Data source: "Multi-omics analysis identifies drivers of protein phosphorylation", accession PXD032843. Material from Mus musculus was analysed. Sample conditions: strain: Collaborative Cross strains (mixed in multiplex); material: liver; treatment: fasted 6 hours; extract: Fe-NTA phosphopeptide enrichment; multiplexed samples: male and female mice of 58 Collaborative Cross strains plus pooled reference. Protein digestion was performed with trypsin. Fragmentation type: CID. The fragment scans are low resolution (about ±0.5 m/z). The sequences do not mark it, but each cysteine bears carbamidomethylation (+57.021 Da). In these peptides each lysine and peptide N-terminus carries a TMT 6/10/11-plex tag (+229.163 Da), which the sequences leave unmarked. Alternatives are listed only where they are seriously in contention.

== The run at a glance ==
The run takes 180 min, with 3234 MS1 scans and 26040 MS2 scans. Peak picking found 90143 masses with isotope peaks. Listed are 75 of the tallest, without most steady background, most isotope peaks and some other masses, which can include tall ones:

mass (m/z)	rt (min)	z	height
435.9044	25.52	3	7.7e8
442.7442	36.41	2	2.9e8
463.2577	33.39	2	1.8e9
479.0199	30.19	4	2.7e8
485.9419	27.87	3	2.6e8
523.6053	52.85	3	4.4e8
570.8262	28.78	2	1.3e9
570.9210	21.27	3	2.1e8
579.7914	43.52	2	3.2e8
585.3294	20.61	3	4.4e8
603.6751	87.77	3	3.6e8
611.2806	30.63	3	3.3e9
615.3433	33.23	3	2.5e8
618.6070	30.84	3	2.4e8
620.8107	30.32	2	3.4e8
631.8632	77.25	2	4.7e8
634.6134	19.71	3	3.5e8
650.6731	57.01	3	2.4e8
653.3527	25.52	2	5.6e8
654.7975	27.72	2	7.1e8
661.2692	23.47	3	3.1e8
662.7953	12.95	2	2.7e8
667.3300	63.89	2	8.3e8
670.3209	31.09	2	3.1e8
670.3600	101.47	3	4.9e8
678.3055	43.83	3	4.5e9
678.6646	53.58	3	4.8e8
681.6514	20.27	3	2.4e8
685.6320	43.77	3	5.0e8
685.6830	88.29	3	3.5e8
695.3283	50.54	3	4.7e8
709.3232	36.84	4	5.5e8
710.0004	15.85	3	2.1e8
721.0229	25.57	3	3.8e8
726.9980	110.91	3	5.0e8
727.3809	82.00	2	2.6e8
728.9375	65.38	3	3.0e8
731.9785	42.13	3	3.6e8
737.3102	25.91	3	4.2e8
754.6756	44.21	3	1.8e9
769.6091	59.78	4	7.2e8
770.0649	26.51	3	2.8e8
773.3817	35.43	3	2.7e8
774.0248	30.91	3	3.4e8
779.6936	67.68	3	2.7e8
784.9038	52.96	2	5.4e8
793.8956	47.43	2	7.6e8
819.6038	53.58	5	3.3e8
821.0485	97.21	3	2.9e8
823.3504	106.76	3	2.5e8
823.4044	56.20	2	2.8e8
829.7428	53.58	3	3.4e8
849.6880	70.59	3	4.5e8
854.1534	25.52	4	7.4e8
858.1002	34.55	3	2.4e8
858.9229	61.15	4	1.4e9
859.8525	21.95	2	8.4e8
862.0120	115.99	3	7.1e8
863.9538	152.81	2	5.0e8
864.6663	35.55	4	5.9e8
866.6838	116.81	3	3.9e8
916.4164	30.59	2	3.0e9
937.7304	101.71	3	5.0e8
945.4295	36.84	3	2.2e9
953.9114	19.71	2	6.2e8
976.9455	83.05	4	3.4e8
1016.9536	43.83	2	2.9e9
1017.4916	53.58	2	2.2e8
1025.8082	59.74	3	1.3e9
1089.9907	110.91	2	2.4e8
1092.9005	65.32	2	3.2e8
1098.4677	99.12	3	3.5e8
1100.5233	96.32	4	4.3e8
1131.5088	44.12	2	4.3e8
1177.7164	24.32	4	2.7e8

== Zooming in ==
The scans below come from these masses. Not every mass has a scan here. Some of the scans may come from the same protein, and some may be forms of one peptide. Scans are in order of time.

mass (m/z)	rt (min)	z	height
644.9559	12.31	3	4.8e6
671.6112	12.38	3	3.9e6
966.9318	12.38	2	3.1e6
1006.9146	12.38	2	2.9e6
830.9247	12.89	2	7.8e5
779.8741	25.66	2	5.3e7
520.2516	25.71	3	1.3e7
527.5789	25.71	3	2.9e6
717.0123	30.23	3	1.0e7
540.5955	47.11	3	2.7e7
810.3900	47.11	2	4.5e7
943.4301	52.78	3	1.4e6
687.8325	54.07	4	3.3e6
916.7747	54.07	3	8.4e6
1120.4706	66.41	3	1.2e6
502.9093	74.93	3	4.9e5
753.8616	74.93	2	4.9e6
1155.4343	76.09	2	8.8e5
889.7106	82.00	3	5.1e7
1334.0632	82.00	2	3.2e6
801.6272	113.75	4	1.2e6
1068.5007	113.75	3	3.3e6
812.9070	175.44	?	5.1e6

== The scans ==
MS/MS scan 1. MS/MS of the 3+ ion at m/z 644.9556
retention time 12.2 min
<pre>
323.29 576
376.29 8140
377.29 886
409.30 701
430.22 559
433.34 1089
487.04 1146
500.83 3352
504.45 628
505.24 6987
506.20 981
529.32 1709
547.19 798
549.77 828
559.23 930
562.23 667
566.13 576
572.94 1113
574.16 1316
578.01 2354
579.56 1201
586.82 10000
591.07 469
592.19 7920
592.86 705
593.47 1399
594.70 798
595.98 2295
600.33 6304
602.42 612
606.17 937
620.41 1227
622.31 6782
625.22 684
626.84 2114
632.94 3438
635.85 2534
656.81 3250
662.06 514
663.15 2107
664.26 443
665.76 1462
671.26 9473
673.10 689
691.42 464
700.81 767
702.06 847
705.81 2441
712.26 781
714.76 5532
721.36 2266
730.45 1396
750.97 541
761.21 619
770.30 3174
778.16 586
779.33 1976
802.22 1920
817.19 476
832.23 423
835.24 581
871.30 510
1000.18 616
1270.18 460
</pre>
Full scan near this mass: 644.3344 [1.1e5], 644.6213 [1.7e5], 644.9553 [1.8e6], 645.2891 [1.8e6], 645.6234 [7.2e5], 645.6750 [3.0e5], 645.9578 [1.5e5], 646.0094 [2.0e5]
Best match: AEEGGES[+79.9663]EGDASEK
Match confidence: confident, 99%
Peak identities: 376.29 [y1] | 505.24 [y2] | 592.19 [y3] | 663.15 [y4] | 778.16 [y5] | 835.24 [y6] | 566.13 [y8^2] | 430.22 [b2] | 559.23 [b3] | 673.10 [b5] | 802.22 [b6] | 549.77 [b8^2] | 578.01 [b9^2] | 1270.18 [b10] | 635.85 [b10^2] | 671.26 [b11^2] | 714.76 [b12^2] | 779.33 [b13^2] | 574.16 [y3-H2O] | 761.21 [y5-NH3] | 871.30 [b7-H3PO4] | 1000.18 [b8-H3PO4] | 500.83 [b8-H3PO4^2] | 529.32 [b9-H3PO4^2] | 586.82 [b10-H3PO4^2] | 626.84 [b10-H2O^2] | 622.31 [b11-H3PO4^2] | 665.76 [b12-H3PO4^2] | 705.81 [b12-H2O^2] | 730.45 [b13-H3PO4^2] | 770.30 [b13-H2O^2] | 377.29 [y1 iso1] | 506.20 [y2 iso1] | 664.26 [y4 iso1]

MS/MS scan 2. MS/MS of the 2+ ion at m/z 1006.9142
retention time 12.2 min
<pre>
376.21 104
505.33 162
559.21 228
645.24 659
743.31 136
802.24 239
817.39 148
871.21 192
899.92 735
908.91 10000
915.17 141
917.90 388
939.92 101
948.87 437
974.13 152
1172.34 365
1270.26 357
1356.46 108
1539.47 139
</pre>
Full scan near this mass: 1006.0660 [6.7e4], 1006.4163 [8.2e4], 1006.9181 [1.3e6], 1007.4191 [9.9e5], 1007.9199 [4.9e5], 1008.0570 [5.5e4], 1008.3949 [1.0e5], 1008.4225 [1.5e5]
Against scan 1, this peptide measures about 79.97 Da heavier. Shared peaks include scan 1's b3, b6, b10, y1 and y2.
Best match: AEEGGES[+79.9663]EGDAS[+79.9663]EK
Match confidence: confident, 99%
Peak identities: 376.21 [y1] | 505.33 [y2] | 559.21 [b3] | 802.24 [b6] | 1270.26 [b10] | 817.39 [y6-H3PO4] | 1356.46 [y11-H3PO4] | 871.21 [b7-H3PO4] | 1172.34 [b10-H3PO4] | 1539.47 [b13-H3PO4]

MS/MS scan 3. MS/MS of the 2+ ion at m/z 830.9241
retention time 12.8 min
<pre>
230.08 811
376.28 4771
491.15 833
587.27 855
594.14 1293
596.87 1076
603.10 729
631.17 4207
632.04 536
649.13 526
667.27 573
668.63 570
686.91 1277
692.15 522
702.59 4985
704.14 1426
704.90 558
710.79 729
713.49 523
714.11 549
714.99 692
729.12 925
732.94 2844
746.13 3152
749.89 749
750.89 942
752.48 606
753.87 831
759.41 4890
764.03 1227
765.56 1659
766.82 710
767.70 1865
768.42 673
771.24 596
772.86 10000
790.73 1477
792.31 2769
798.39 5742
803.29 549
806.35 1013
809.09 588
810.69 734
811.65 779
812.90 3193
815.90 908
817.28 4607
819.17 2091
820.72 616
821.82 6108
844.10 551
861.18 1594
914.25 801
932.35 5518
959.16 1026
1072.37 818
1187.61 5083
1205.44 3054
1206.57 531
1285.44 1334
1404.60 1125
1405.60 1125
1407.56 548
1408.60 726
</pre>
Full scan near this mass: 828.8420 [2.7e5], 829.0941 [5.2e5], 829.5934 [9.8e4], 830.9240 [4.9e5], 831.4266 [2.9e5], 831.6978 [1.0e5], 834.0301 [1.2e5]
Best match: KDDDAS[+79.9663]DK
Match confidence: confident, 99%
Peak identities: 376.28 [y1] | 491.15 [y2] | 729.12 [y4] | 844.10 [y5] | 959.16 [y6] | 587.27 [b1] | 702.59 [b2] | 817.28 [b3] | 932.35 [b4] | 1285.44 [b7] | 631.17 [y4-H3PO4] | 746.13 [y5-H3PO4] | 861.18 [y6-H3PO4] | 914.25 [b4-H2O] | 1072.37 [b6-H3PO4] | 1187.61 [b7-H3PO4] | 594.14 [b7-H3PO4^2] | 821.82 [p-H2O^2] | 632.04 [y4-H3PO4 iso1]

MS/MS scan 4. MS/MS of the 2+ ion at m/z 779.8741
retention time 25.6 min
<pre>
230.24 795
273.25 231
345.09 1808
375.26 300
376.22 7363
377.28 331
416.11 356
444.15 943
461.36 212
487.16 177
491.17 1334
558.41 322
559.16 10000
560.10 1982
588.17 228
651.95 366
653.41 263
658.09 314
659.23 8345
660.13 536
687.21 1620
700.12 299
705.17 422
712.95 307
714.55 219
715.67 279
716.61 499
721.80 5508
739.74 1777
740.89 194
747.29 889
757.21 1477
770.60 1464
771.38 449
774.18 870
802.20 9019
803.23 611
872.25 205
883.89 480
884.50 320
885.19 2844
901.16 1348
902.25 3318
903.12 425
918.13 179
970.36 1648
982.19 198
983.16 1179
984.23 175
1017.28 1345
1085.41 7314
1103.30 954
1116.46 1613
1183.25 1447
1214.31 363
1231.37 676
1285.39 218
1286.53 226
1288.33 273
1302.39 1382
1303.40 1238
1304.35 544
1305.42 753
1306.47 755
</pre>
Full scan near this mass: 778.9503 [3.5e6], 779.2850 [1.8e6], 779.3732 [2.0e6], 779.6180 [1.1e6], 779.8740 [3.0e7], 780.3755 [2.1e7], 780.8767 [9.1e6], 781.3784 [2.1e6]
Best match: DVDQDVS[+79.9663]DK
Match confidence: confident, 99%
Peak identities: 376.22 [y1] | 491.17 [y2] | 658.09 [y3] | 757.21 [y4] | 872.25 [y5] | 1214.31 [y8] | 345.09 [b1] | 444.15 [b2] | 559.16 [b3] | 687.21 [b4] | 802.20 [b5] | 1183.25 [b8] | 659.23 [y4-H3PO4] | 902.25 [y6-H3PO4] | 1017.28 [y7-H3PO4] | 1116.46 [y8-H3PO4] | 970.36 [b7-H3PO4] | 1085.41 [b8-H3PO4] | 416.11 [a2] | 774.18 [y5-H3PO4 or a5] | 770.60 [p-H2O^2] | 377.28 [y1 iso1] | 560.10 [b3 iso1] | 660.13 [y4-H3PO4 iso1] | 803.23 [b5 iso1] | 903.12 [y6-H3PO4 iso1]

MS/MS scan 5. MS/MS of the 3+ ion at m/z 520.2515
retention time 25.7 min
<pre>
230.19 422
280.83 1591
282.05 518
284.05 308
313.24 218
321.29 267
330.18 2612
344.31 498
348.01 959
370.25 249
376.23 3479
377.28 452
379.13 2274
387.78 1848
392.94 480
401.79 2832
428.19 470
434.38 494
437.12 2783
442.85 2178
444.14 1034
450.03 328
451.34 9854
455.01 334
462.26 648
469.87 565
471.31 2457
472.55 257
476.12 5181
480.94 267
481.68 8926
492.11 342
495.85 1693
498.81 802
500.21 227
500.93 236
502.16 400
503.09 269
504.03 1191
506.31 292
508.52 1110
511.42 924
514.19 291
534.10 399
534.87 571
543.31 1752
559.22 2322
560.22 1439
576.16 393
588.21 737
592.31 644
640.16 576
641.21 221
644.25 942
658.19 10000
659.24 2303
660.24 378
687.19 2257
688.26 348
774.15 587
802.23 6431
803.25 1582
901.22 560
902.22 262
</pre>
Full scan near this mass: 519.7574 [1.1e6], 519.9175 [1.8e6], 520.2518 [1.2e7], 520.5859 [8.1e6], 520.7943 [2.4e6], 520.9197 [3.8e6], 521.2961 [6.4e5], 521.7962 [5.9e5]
Same neutral mass as scan 4, in a different charge state and at about the same time. The peaks in common include that scan's b2, b3, b4, b5, y1 and y3.
Best match: DVDQDVS[+79.9663]DK
Match confidence: confident, 99%
Peak identities: 376.23 [y1] | 658.19 [y3] | 379.13 [y4^2] | 437.12 [y5^2] | 444.14 [b2] | 559.22 [b3] | 687.19 [b4] | 802.23 [b5] | 401.79 [b5^2] | 451.34 [b6^2] | 640.16 [y3-H2O] | 387.78 [y5-H3PO4^2] | 543.31 [b8-H3PO4^2] | 377.28 [y1 iso1] | 659.24 [y3 iso1] | 688.26 [b4 iso1] | 803.25 [b5 iso1]

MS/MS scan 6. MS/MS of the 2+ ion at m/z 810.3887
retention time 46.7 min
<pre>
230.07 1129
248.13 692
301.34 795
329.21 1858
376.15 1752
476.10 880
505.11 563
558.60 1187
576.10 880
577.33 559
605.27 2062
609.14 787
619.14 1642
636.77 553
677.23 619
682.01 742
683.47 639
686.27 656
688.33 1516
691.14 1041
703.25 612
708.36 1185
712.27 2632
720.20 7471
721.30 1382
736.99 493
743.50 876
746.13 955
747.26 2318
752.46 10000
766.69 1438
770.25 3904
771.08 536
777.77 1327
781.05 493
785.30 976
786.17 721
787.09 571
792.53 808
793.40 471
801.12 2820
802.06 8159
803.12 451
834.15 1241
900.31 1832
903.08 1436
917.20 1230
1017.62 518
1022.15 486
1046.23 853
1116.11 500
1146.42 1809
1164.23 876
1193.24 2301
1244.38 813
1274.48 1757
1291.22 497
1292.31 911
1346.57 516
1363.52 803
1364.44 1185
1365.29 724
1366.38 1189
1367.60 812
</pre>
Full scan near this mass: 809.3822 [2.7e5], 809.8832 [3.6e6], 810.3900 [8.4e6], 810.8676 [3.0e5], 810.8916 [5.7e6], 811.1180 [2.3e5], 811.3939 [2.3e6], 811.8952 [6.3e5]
Best match: VFEDNS[+79.9663]NEK
Match confidence: confident, 99%
Peak identities: 376.15 [y1] | 505.11 [y2] | 619.14 [y3] | 900.31 [y5] | 329.21 [b1] | 476.10 [b2] | 605.27 [b3] | 720.20 [b4] | 834.15 [b5] | 1244.38 [b8] | 688.33 [y4-H3PO4] | 917.20 [y6-H3PO4] | 1046.23 [y7-H3PO4] | 1274.48 [y8-NH3] | 703.25 [b4-NH3] | 1146.42 [b8-H3PO4] | 801.12 [p-H2O^2] | 721.30 [b4 iso1]

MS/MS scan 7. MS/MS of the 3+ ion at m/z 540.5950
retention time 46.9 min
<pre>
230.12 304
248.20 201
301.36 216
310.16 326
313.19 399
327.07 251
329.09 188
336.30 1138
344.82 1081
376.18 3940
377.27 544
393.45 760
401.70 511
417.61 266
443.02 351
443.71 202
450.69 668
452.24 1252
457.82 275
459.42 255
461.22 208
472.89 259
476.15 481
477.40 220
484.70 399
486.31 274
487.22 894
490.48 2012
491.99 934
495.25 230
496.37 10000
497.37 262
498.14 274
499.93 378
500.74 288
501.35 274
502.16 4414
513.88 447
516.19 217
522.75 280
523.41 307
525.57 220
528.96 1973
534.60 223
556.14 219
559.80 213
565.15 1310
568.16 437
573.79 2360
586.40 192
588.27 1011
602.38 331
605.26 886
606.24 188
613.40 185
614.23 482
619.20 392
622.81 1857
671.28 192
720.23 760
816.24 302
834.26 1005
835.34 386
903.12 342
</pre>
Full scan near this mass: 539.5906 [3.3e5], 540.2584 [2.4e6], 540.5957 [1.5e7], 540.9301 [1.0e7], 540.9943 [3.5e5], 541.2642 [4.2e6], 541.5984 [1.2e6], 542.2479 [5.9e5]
Same neutral mass as scan 6, in a different charge state and at about the same time. The peaks in common include scan 6's b1, b2, b3, b4, b5, y1 and y3.
Best match: VFEDNS[+79.9663]NEK
Match confidence: confident, 99%
Peak identities: 376.18 [y1] | 619.20 [y3] | 450.69 [y5^2] | 329.09 [b1] | 476.15 [b2] | 605.26 [b3] | 720.23 [b4] | 834.26 [b5] | 417.61 [b5^2] | 622.81 [b8^2] | 487.22 [y2-H2O] | 344.82 [y4-H3PO4^2] | 401.70 [y5-H3PO4^2] | 452.24 [b6-H3PO4^2] | 491.99 [b6-H2O^2] | 573.79 [b8-H3PO4^2] | 377.27 [y1 iso1] | 606.24 [b3 iso1] | 835.34 [b5 iso1]

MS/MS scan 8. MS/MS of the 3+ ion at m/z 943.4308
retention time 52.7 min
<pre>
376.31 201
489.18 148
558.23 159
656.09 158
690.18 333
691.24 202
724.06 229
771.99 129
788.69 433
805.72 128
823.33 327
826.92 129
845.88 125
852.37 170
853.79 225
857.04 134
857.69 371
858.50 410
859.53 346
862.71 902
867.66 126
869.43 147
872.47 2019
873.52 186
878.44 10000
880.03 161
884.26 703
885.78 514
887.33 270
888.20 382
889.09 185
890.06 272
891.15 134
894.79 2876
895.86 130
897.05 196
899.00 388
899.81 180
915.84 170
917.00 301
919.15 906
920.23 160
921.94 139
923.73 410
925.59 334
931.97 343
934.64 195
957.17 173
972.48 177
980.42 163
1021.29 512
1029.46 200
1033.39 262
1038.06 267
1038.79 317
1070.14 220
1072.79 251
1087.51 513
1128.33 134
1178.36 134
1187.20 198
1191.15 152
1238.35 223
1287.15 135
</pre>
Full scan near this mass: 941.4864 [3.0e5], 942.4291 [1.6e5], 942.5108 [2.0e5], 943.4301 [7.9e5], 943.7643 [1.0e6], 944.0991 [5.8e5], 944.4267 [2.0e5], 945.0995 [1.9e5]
Best match: ESEDNDLGKES[+79.9663]EGEDS[+79.9663]LK
Match confidence: confident, 98%
Peak identities: 376.31 [y1] | 899.00 [y11^2] | 1070.14 [y14^2] | 690.18 [b4] | 919.15 [b6] | 724.06 [b9^2] | 788.69 [b10^2] | 890.06 [y11-H2O^2] | 862.71 [b11-H2O^2] | 887.33 [b12-H3PO4^2] | 1038.06 [b15-H3PO4^2] | 920.23 [b6 iso1]

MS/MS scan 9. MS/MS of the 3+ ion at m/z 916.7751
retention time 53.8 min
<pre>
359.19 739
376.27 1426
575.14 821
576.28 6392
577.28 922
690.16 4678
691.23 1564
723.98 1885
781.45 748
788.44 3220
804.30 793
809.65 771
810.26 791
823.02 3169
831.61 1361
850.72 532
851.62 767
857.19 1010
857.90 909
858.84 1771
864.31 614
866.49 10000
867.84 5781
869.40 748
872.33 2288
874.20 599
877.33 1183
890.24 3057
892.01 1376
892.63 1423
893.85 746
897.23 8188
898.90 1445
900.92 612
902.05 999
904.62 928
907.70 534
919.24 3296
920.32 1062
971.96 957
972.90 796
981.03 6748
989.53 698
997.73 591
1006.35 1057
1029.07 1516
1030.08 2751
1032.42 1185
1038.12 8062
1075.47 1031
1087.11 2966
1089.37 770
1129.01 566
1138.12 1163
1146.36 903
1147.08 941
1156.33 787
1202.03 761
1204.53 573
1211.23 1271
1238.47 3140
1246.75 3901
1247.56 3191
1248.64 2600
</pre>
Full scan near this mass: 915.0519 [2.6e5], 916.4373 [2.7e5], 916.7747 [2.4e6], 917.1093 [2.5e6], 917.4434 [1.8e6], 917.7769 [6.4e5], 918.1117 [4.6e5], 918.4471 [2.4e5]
Relative to scan 8, this peptide measures about 79.97 Da lighter. Recurring here: scan 8's b4, b6, b9^2, b10^2 and y1. Shifted by that mass, divided by the ion's charge: scan 8's y11^2 to 858.84, y14^2 to 1030.08.
Best match: ESEDNDLGKES[+79.9663]EGEDSLK
Match confidence: confident, 98%
Peak identities: 376.27 [y1] | 576.28 [y3] | 877.33 [y6] | 1006.35 [y7] | 858.84 [y11^2] | 1030.08 [y14^2] | 575.14 [b3] | 690.16 [b4] | 804.30 [b5] | 919.24 [b6] | 1032.42 [b7] | 1089.37 [b8] | 723.98 [b9^2] | 788.44 [b10^2] | 872.33 [b11^2] | 1087.11 [b15^2] | 1075.47 [y8-H3PO4] | 1156.33 [y8-NH3] | 1204.53 [y9-H3PO4] | 781.45 [y10-H3PO4^2] | 866.49 [y12-H3PO4^2] | 1146.36 [y17-H3PO4^2] | 823.02 [b11-H3PO4^2] | 1038.12 [b15-H3PO4^2] | 1138.12 [b17-H3PO4^2] | 577.28 [y3 iso1] | 920.32 [b6 iso1]

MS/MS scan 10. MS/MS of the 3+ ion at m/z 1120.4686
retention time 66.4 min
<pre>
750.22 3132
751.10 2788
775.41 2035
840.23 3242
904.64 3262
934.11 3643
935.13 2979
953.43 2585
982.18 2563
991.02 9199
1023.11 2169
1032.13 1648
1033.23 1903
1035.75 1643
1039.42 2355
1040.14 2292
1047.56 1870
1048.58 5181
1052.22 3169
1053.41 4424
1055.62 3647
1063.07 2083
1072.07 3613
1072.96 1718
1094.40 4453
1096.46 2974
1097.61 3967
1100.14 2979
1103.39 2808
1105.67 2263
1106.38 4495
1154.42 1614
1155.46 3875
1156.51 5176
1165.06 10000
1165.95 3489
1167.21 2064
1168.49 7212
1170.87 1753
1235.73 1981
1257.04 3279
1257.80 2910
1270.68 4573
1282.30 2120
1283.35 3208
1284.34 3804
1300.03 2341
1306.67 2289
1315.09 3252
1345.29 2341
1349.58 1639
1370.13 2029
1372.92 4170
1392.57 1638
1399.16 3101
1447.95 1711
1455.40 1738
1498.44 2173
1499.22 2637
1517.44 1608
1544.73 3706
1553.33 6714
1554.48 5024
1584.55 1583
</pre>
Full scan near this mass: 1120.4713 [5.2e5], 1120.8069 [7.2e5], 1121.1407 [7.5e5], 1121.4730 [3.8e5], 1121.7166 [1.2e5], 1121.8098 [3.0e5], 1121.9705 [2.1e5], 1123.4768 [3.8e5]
Best match: FEEDS[+79.9663]DEKEEEGDDDEEEVVYER
Match confidence: confident, 99%
Peak identities: 1282.30 [y10] | 1100.14 [y16^2] | 750.22 [b4] | 953.43 [b11^2] | 982.18 [b12^2] | 1039.42 [b13^2] | 1154.42 [b15^2] | 1283.35 [b17^2] | 775.41 [b9-H3PO4^2] | 904.64 [b11-H3PO4^2] | 1105.67 [b15-H3PO4^2]

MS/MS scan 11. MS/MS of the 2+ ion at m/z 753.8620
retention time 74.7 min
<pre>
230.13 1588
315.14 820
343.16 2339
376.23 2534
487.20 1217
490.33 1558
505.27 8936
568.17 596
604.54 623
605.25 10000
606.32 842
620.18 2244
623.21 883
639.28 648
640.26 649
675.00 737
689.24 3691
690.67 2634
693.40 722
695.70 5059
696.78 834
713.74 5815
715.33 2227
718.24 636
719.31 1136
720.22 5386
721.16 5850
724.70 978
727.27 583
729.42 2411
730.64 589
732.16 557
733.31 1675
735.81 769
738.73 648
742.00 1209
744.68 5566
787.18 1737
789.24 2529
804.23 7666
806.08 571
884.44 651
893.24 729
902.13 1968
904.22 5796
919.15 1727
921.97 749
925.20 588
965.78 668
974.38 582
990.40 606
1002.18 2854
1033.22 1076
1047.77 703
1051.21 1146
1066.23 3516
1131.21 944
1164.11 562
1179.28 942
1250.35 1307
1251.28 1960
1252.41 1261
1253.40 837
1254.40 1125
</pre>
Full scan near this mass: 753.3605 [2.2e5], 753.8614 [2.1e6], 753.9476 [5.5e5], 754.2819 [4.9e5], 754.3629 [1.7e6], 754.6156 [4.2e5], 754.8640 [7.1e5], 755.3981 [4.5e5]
Best match: LFDDS[+79.9663]DEK
Match confidence: confident, 99%
Peak identities: 376.23 [y1] | 505.27 [y2] | 620.18 [y3] | 787.18 [y4] | 902.13 [y5] | 343.16 [b1] | 490.33 [b2] | 605.25 [b3] | 720.22 [b4] | 1002.18 [b6] | 1131.21 [b7] | 487.20 [y2-H2O] | 689.24 [y4-H3PO4] | 804.23 [y5-H3PO4] | 919.15 [y6-H3PO4] | 1066.23 [y7-H3PO4] | 789.24 [b5-H3PO4] | 904.22 [b6-H3PO4] | 1033.22 [b7-H3PO4] | 315.14 [a1] | 744.68 [p-H2O^2] | 606.32 [b3 iso1]

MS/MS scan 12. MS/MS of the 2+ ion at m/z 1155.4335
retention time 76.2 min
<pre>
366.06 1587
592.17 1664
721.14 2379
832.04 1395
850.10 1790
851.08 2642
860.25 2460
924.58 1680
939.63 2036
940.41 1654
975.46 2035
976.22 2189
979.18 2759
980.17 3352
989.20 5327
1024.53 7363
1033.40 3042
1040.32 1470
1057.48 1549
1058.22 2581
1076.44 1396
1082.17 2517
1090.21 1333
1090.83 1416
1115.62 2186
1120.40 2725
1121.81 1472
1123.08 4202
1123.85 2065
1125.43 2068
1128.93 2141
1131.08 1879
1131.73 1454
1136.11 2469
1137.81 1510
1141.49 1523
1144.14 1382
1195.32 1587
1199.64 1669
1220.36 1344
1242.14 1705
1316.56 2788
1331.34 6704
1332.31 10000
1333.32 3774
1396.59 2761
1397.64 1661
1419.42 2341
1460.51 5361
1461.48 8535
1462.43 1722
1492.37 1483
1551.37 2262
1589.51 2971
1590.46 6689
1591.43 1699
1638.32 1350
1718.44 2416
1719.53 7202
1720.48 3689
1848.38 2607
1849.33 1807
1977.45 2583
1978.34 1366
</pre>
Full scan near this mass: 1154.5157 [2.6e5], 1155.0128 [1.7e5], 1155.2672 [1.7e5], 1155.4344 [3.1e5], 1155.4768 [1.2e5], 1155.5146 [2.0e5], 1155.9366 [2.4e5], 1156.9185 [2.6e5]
Best match: VFDDDS[+79.9663]DDIEEEEEADE
Match confidence: fairly confident, 85%
Peak identities: 592.17 [y5] | 721.14 [y6] | 850.10 [y7] | 979.18 [y8] | 1719.53 [y14] | 1331.34 [b9] | 1460.51 [b10] | 1589.51 [b11] | 1718.44 [b12] | 1120.40 [b8-H3PO4] | 1720.48 [y14 iso1]

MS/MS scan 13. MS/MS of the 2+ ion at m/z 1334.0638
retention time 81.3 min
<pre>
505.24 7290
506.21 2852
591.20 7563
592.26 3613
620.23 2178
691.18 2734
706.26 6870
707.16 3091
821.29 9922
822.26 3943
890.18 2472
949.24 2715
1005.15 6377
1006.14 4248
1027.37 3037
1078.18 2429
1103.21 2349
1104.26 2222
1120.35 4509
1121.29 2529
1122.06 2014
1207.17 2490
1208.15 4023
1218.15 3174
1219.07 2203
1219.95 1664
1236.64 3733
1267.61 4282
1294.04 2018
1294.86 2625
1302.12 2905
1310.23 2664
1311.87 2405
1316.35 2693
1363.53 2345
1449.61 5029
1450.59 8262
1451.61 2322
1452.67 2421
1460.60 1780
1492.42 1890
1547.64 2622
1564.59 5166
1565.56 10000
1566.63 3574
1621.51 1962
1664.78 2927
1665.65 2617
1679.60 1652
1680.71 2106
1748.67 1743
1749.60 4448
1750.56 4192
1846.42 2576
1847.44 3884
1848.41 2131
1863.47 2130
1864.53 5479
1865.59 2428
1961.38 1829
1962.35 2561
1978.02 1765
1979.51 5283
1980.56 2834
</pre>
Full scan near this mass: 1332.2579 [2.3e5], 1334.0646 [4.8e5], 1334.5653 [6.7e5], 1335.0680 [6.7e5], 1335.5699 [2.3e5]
Best match: VFDDDS[+79.9663]DDIEEEEEADEK
Match confidence: confident, 99%
Peak identities: 505.24 [y2] | 620.23 [y3] | 691.18 [y4] | 949.24 [y6] | 1449.61 [y10] | 1564.59 [y11] | 1679.60 [y12] | 591.20 [b3] | 706.26 [b4] | 821.29 [b5] | 1103.21 [b7] | 1460.60 [b10] | 1547.64 [y11-NH3] | 1748.67 [y13-H3PO4] | 890.18 [b6-H3PO4] | 1120.35 [b8-H3PO4] | 1749.60 [b13-H3PO4] | 506.21 [y2 iso1] | 592.26 [b3 iso1] | 707.16 [b4 iso1] | 822.26 [b5 iso1] | 1121.29 [b8-H3PO4 iso1] | 1680.71 [y12 iso1] | 1750.56 [b13-H3PO4 iso1]

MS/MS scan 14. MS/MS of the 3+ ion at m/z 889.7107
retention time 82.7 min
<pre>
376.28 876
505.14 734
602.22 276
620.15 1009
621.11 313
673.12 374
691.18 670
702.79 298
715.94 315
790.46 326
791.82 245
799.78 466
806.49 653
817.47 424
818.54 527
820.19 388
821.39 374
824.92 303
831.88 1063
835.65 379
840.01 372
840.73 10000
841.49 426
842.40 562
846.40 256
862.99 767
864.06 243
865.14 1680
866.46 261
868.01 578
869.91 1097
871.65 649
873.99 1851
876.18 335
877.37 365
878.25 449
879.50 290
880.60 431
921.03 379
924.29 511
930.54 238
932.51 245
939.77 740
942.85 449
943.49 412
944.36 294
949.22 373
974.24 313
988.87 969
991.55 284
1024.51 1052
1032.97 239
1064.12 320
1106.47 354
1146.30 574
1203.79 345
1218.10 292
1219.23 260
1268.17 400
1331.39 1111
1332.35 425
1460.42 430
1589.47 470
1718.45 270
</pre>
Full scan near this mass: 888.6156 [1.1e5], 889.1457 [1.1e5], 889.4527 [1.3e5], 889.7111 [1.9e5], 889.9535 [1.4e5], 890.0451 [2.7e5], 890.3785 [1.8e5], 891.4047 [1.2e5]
Same neutral mass as scan 13, in a different charge state. Recurring here: that scan's b10, y2, y3, y4 and y6.
Best match: VFDDDS[+79.9663]DDIEEEEEADEK
Match confidence: confident, 99%
Peak identities: 376.28 [y1] | 505.14 [y2] | 620.15 [y3] | 691.18 [y4] | 820.19 [y5] | 949.22 [y6] | 840.73 [y12^2] | 1331.39 [b9] | 1460.42 [b10] | 1589.47 [b11] | 1718.45 [b12] | 988.87 [b14^2] | 1024.51 [b15^2] | 1146.30 [b17^2] | 602.22 [y3-H2O] | 939.77 [b14-H3PO4^2] | 1032.97 [b16-H3PO4^2] | 621.11 [y3 iso1] | 1332.35 [b9 iso1]

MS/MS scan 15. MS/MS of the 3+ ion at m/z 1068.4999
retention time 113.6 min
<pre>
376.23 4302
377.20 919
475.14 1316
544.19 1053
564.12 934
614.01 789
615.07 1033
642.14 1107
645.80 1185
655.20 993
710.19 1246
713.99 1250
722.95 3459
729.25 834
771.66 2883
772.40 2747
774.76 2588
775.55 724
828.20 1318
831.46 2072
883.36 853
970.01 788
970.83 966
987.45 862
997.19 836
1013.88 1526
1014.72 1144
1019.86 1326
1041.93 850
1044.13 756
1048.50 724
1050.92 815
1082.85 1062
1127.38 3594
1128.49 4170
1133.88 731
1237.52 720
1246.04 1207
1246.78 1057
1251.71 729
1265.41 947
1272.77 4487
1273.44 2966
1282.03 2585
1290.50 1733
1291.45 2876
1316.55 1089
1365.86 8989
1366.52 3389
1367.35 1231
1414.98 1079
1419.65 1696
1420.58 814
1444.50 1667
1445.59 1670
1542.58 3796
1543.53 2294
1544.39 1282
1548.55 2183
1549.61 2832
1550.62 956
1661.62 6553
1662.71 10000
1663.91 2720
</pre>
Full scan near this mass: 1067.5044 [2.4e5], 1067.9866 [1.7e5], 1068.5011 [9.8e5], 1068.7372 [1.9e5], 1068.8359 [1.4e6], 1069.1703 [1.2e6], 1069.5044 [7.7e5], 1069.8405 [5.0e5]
Best match: SQPIDDEIYEELPEEEEDTAS[+79.9663]VK
Match confidence: fairly confident, 95%
Peak identities: 376.23 [y1] | 475.14 [y2] | 642.14 [y3] | 1316.55 [y9] | 1445.59 [y10] | 1542.58 [y11] | 771.66 [y11^2] | 828.20 [y12^2] | 655.20 [b4] | 1127.38 [b8] | 1290.50 [b9] | 1419.65 [b10] | 1548.55 [b11] | 774.76 [b11^2] | 1661.62 [b12] | 1246.04 [b19^2] | 1414.98 [b22^2] | 544.19 [y3-H3PO4] | 722.95 [y11-H3PO4^2] | 1273.44 [b9-NH3] | 1272.77 [b20-H2O^2] | 1365.86 [b22-H3PO4^2] | 831.46 [b12^2 or y6-H3PO4] | 1444.50 [y22^2 or y11-H3PO4] | 377.20 [y1 iso1] | 1420.58 [b10 iso1] | 1543.53 [y11 iso1]

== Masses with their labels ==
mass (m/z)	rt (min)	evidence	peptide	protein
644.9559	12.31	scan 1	AEEGGES[+79.9663]EGDASEK	Htatsf1
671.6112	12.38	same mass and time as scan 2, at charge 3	AEEGGES[+79.9663]EGDAS[+79.9663]EK	Htatsf1
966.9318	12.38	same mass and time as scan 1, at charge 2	AEEGGES[+79.9663]EGDASEK	Htatsf1
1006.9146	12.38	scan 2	AEEGGES[+79.9663]EGDAS[+79.9663]EK	Htatsf1
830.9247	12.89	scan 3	KDDDAS[+79.9663]DK	Htatsf1
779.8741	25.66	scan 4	DVDQDVS[+79.9663]DK	Htatsf1
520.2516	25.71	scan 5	DVDQDVS[+79.9663]DK	Htatsf1
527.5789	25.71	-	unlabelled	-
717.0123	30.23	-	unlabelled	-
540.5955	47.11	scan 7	VFEDNS[+79.9663]NEK	Htatsf1
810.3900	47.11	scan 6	VFEDNS[+79.9663]NEK	Htatsf1
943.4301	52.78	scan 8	ESEDNDLGKES[+79.9663]EGEDS[+79.9663]LK	Htatsf1
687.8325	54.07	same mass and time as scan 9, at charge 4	ESEDNDLGKES[+79.9663]EGEDSLK	Htatsf1
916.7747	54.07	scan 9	ESEDNDLGKES[+79.9663]EGEDSLK	Htatsf1
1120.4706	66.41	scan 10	FEEDS[+79.9663]DEKEEEGDDDEEEVVYER	Htatsf1
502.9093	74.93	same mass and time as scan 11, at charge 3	LFDDS[+79.9663]DEK	Htatsf1
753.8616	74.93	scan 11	LFDDS[+79.9663]DEK	Htatsf1
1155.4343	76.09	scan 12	VFDDDS[+79.9663]DDIEEEEEADE	Htatsf1
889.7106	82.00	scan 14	VFDDDS[+79.9663]DDIEEEEEADEK	Htatsf1
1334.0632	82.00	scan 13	VFDDDS[+79.9663]DDIEEEEEADEK	Htatsf1
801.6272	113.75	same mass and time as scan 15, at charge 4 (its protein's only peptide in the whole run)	SQPIDDEIYEELPEEEEDTAS[+79.9663]VK	Skap2 (rests on one peptide)
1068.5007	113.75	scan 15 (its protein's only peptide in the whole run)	SQPIDDEIYEELPEEEEDTAS[+79.9663]VK	Skap2 (rests on one peptide)
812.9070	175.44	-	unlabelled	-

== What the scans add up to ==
- Scans 1, 2, 3, 4, 5, 6, 7, 8, 9, 10, 11, 12, 13 and 14: 9 peptides of 17S U2 SnRNP complex component HTATSF1 (Htatsf1, Q8BGC0). These scans cover residues 435-448, 518-535, 572-580, 617-657, 675-682 and 692-708 of its 757 residues.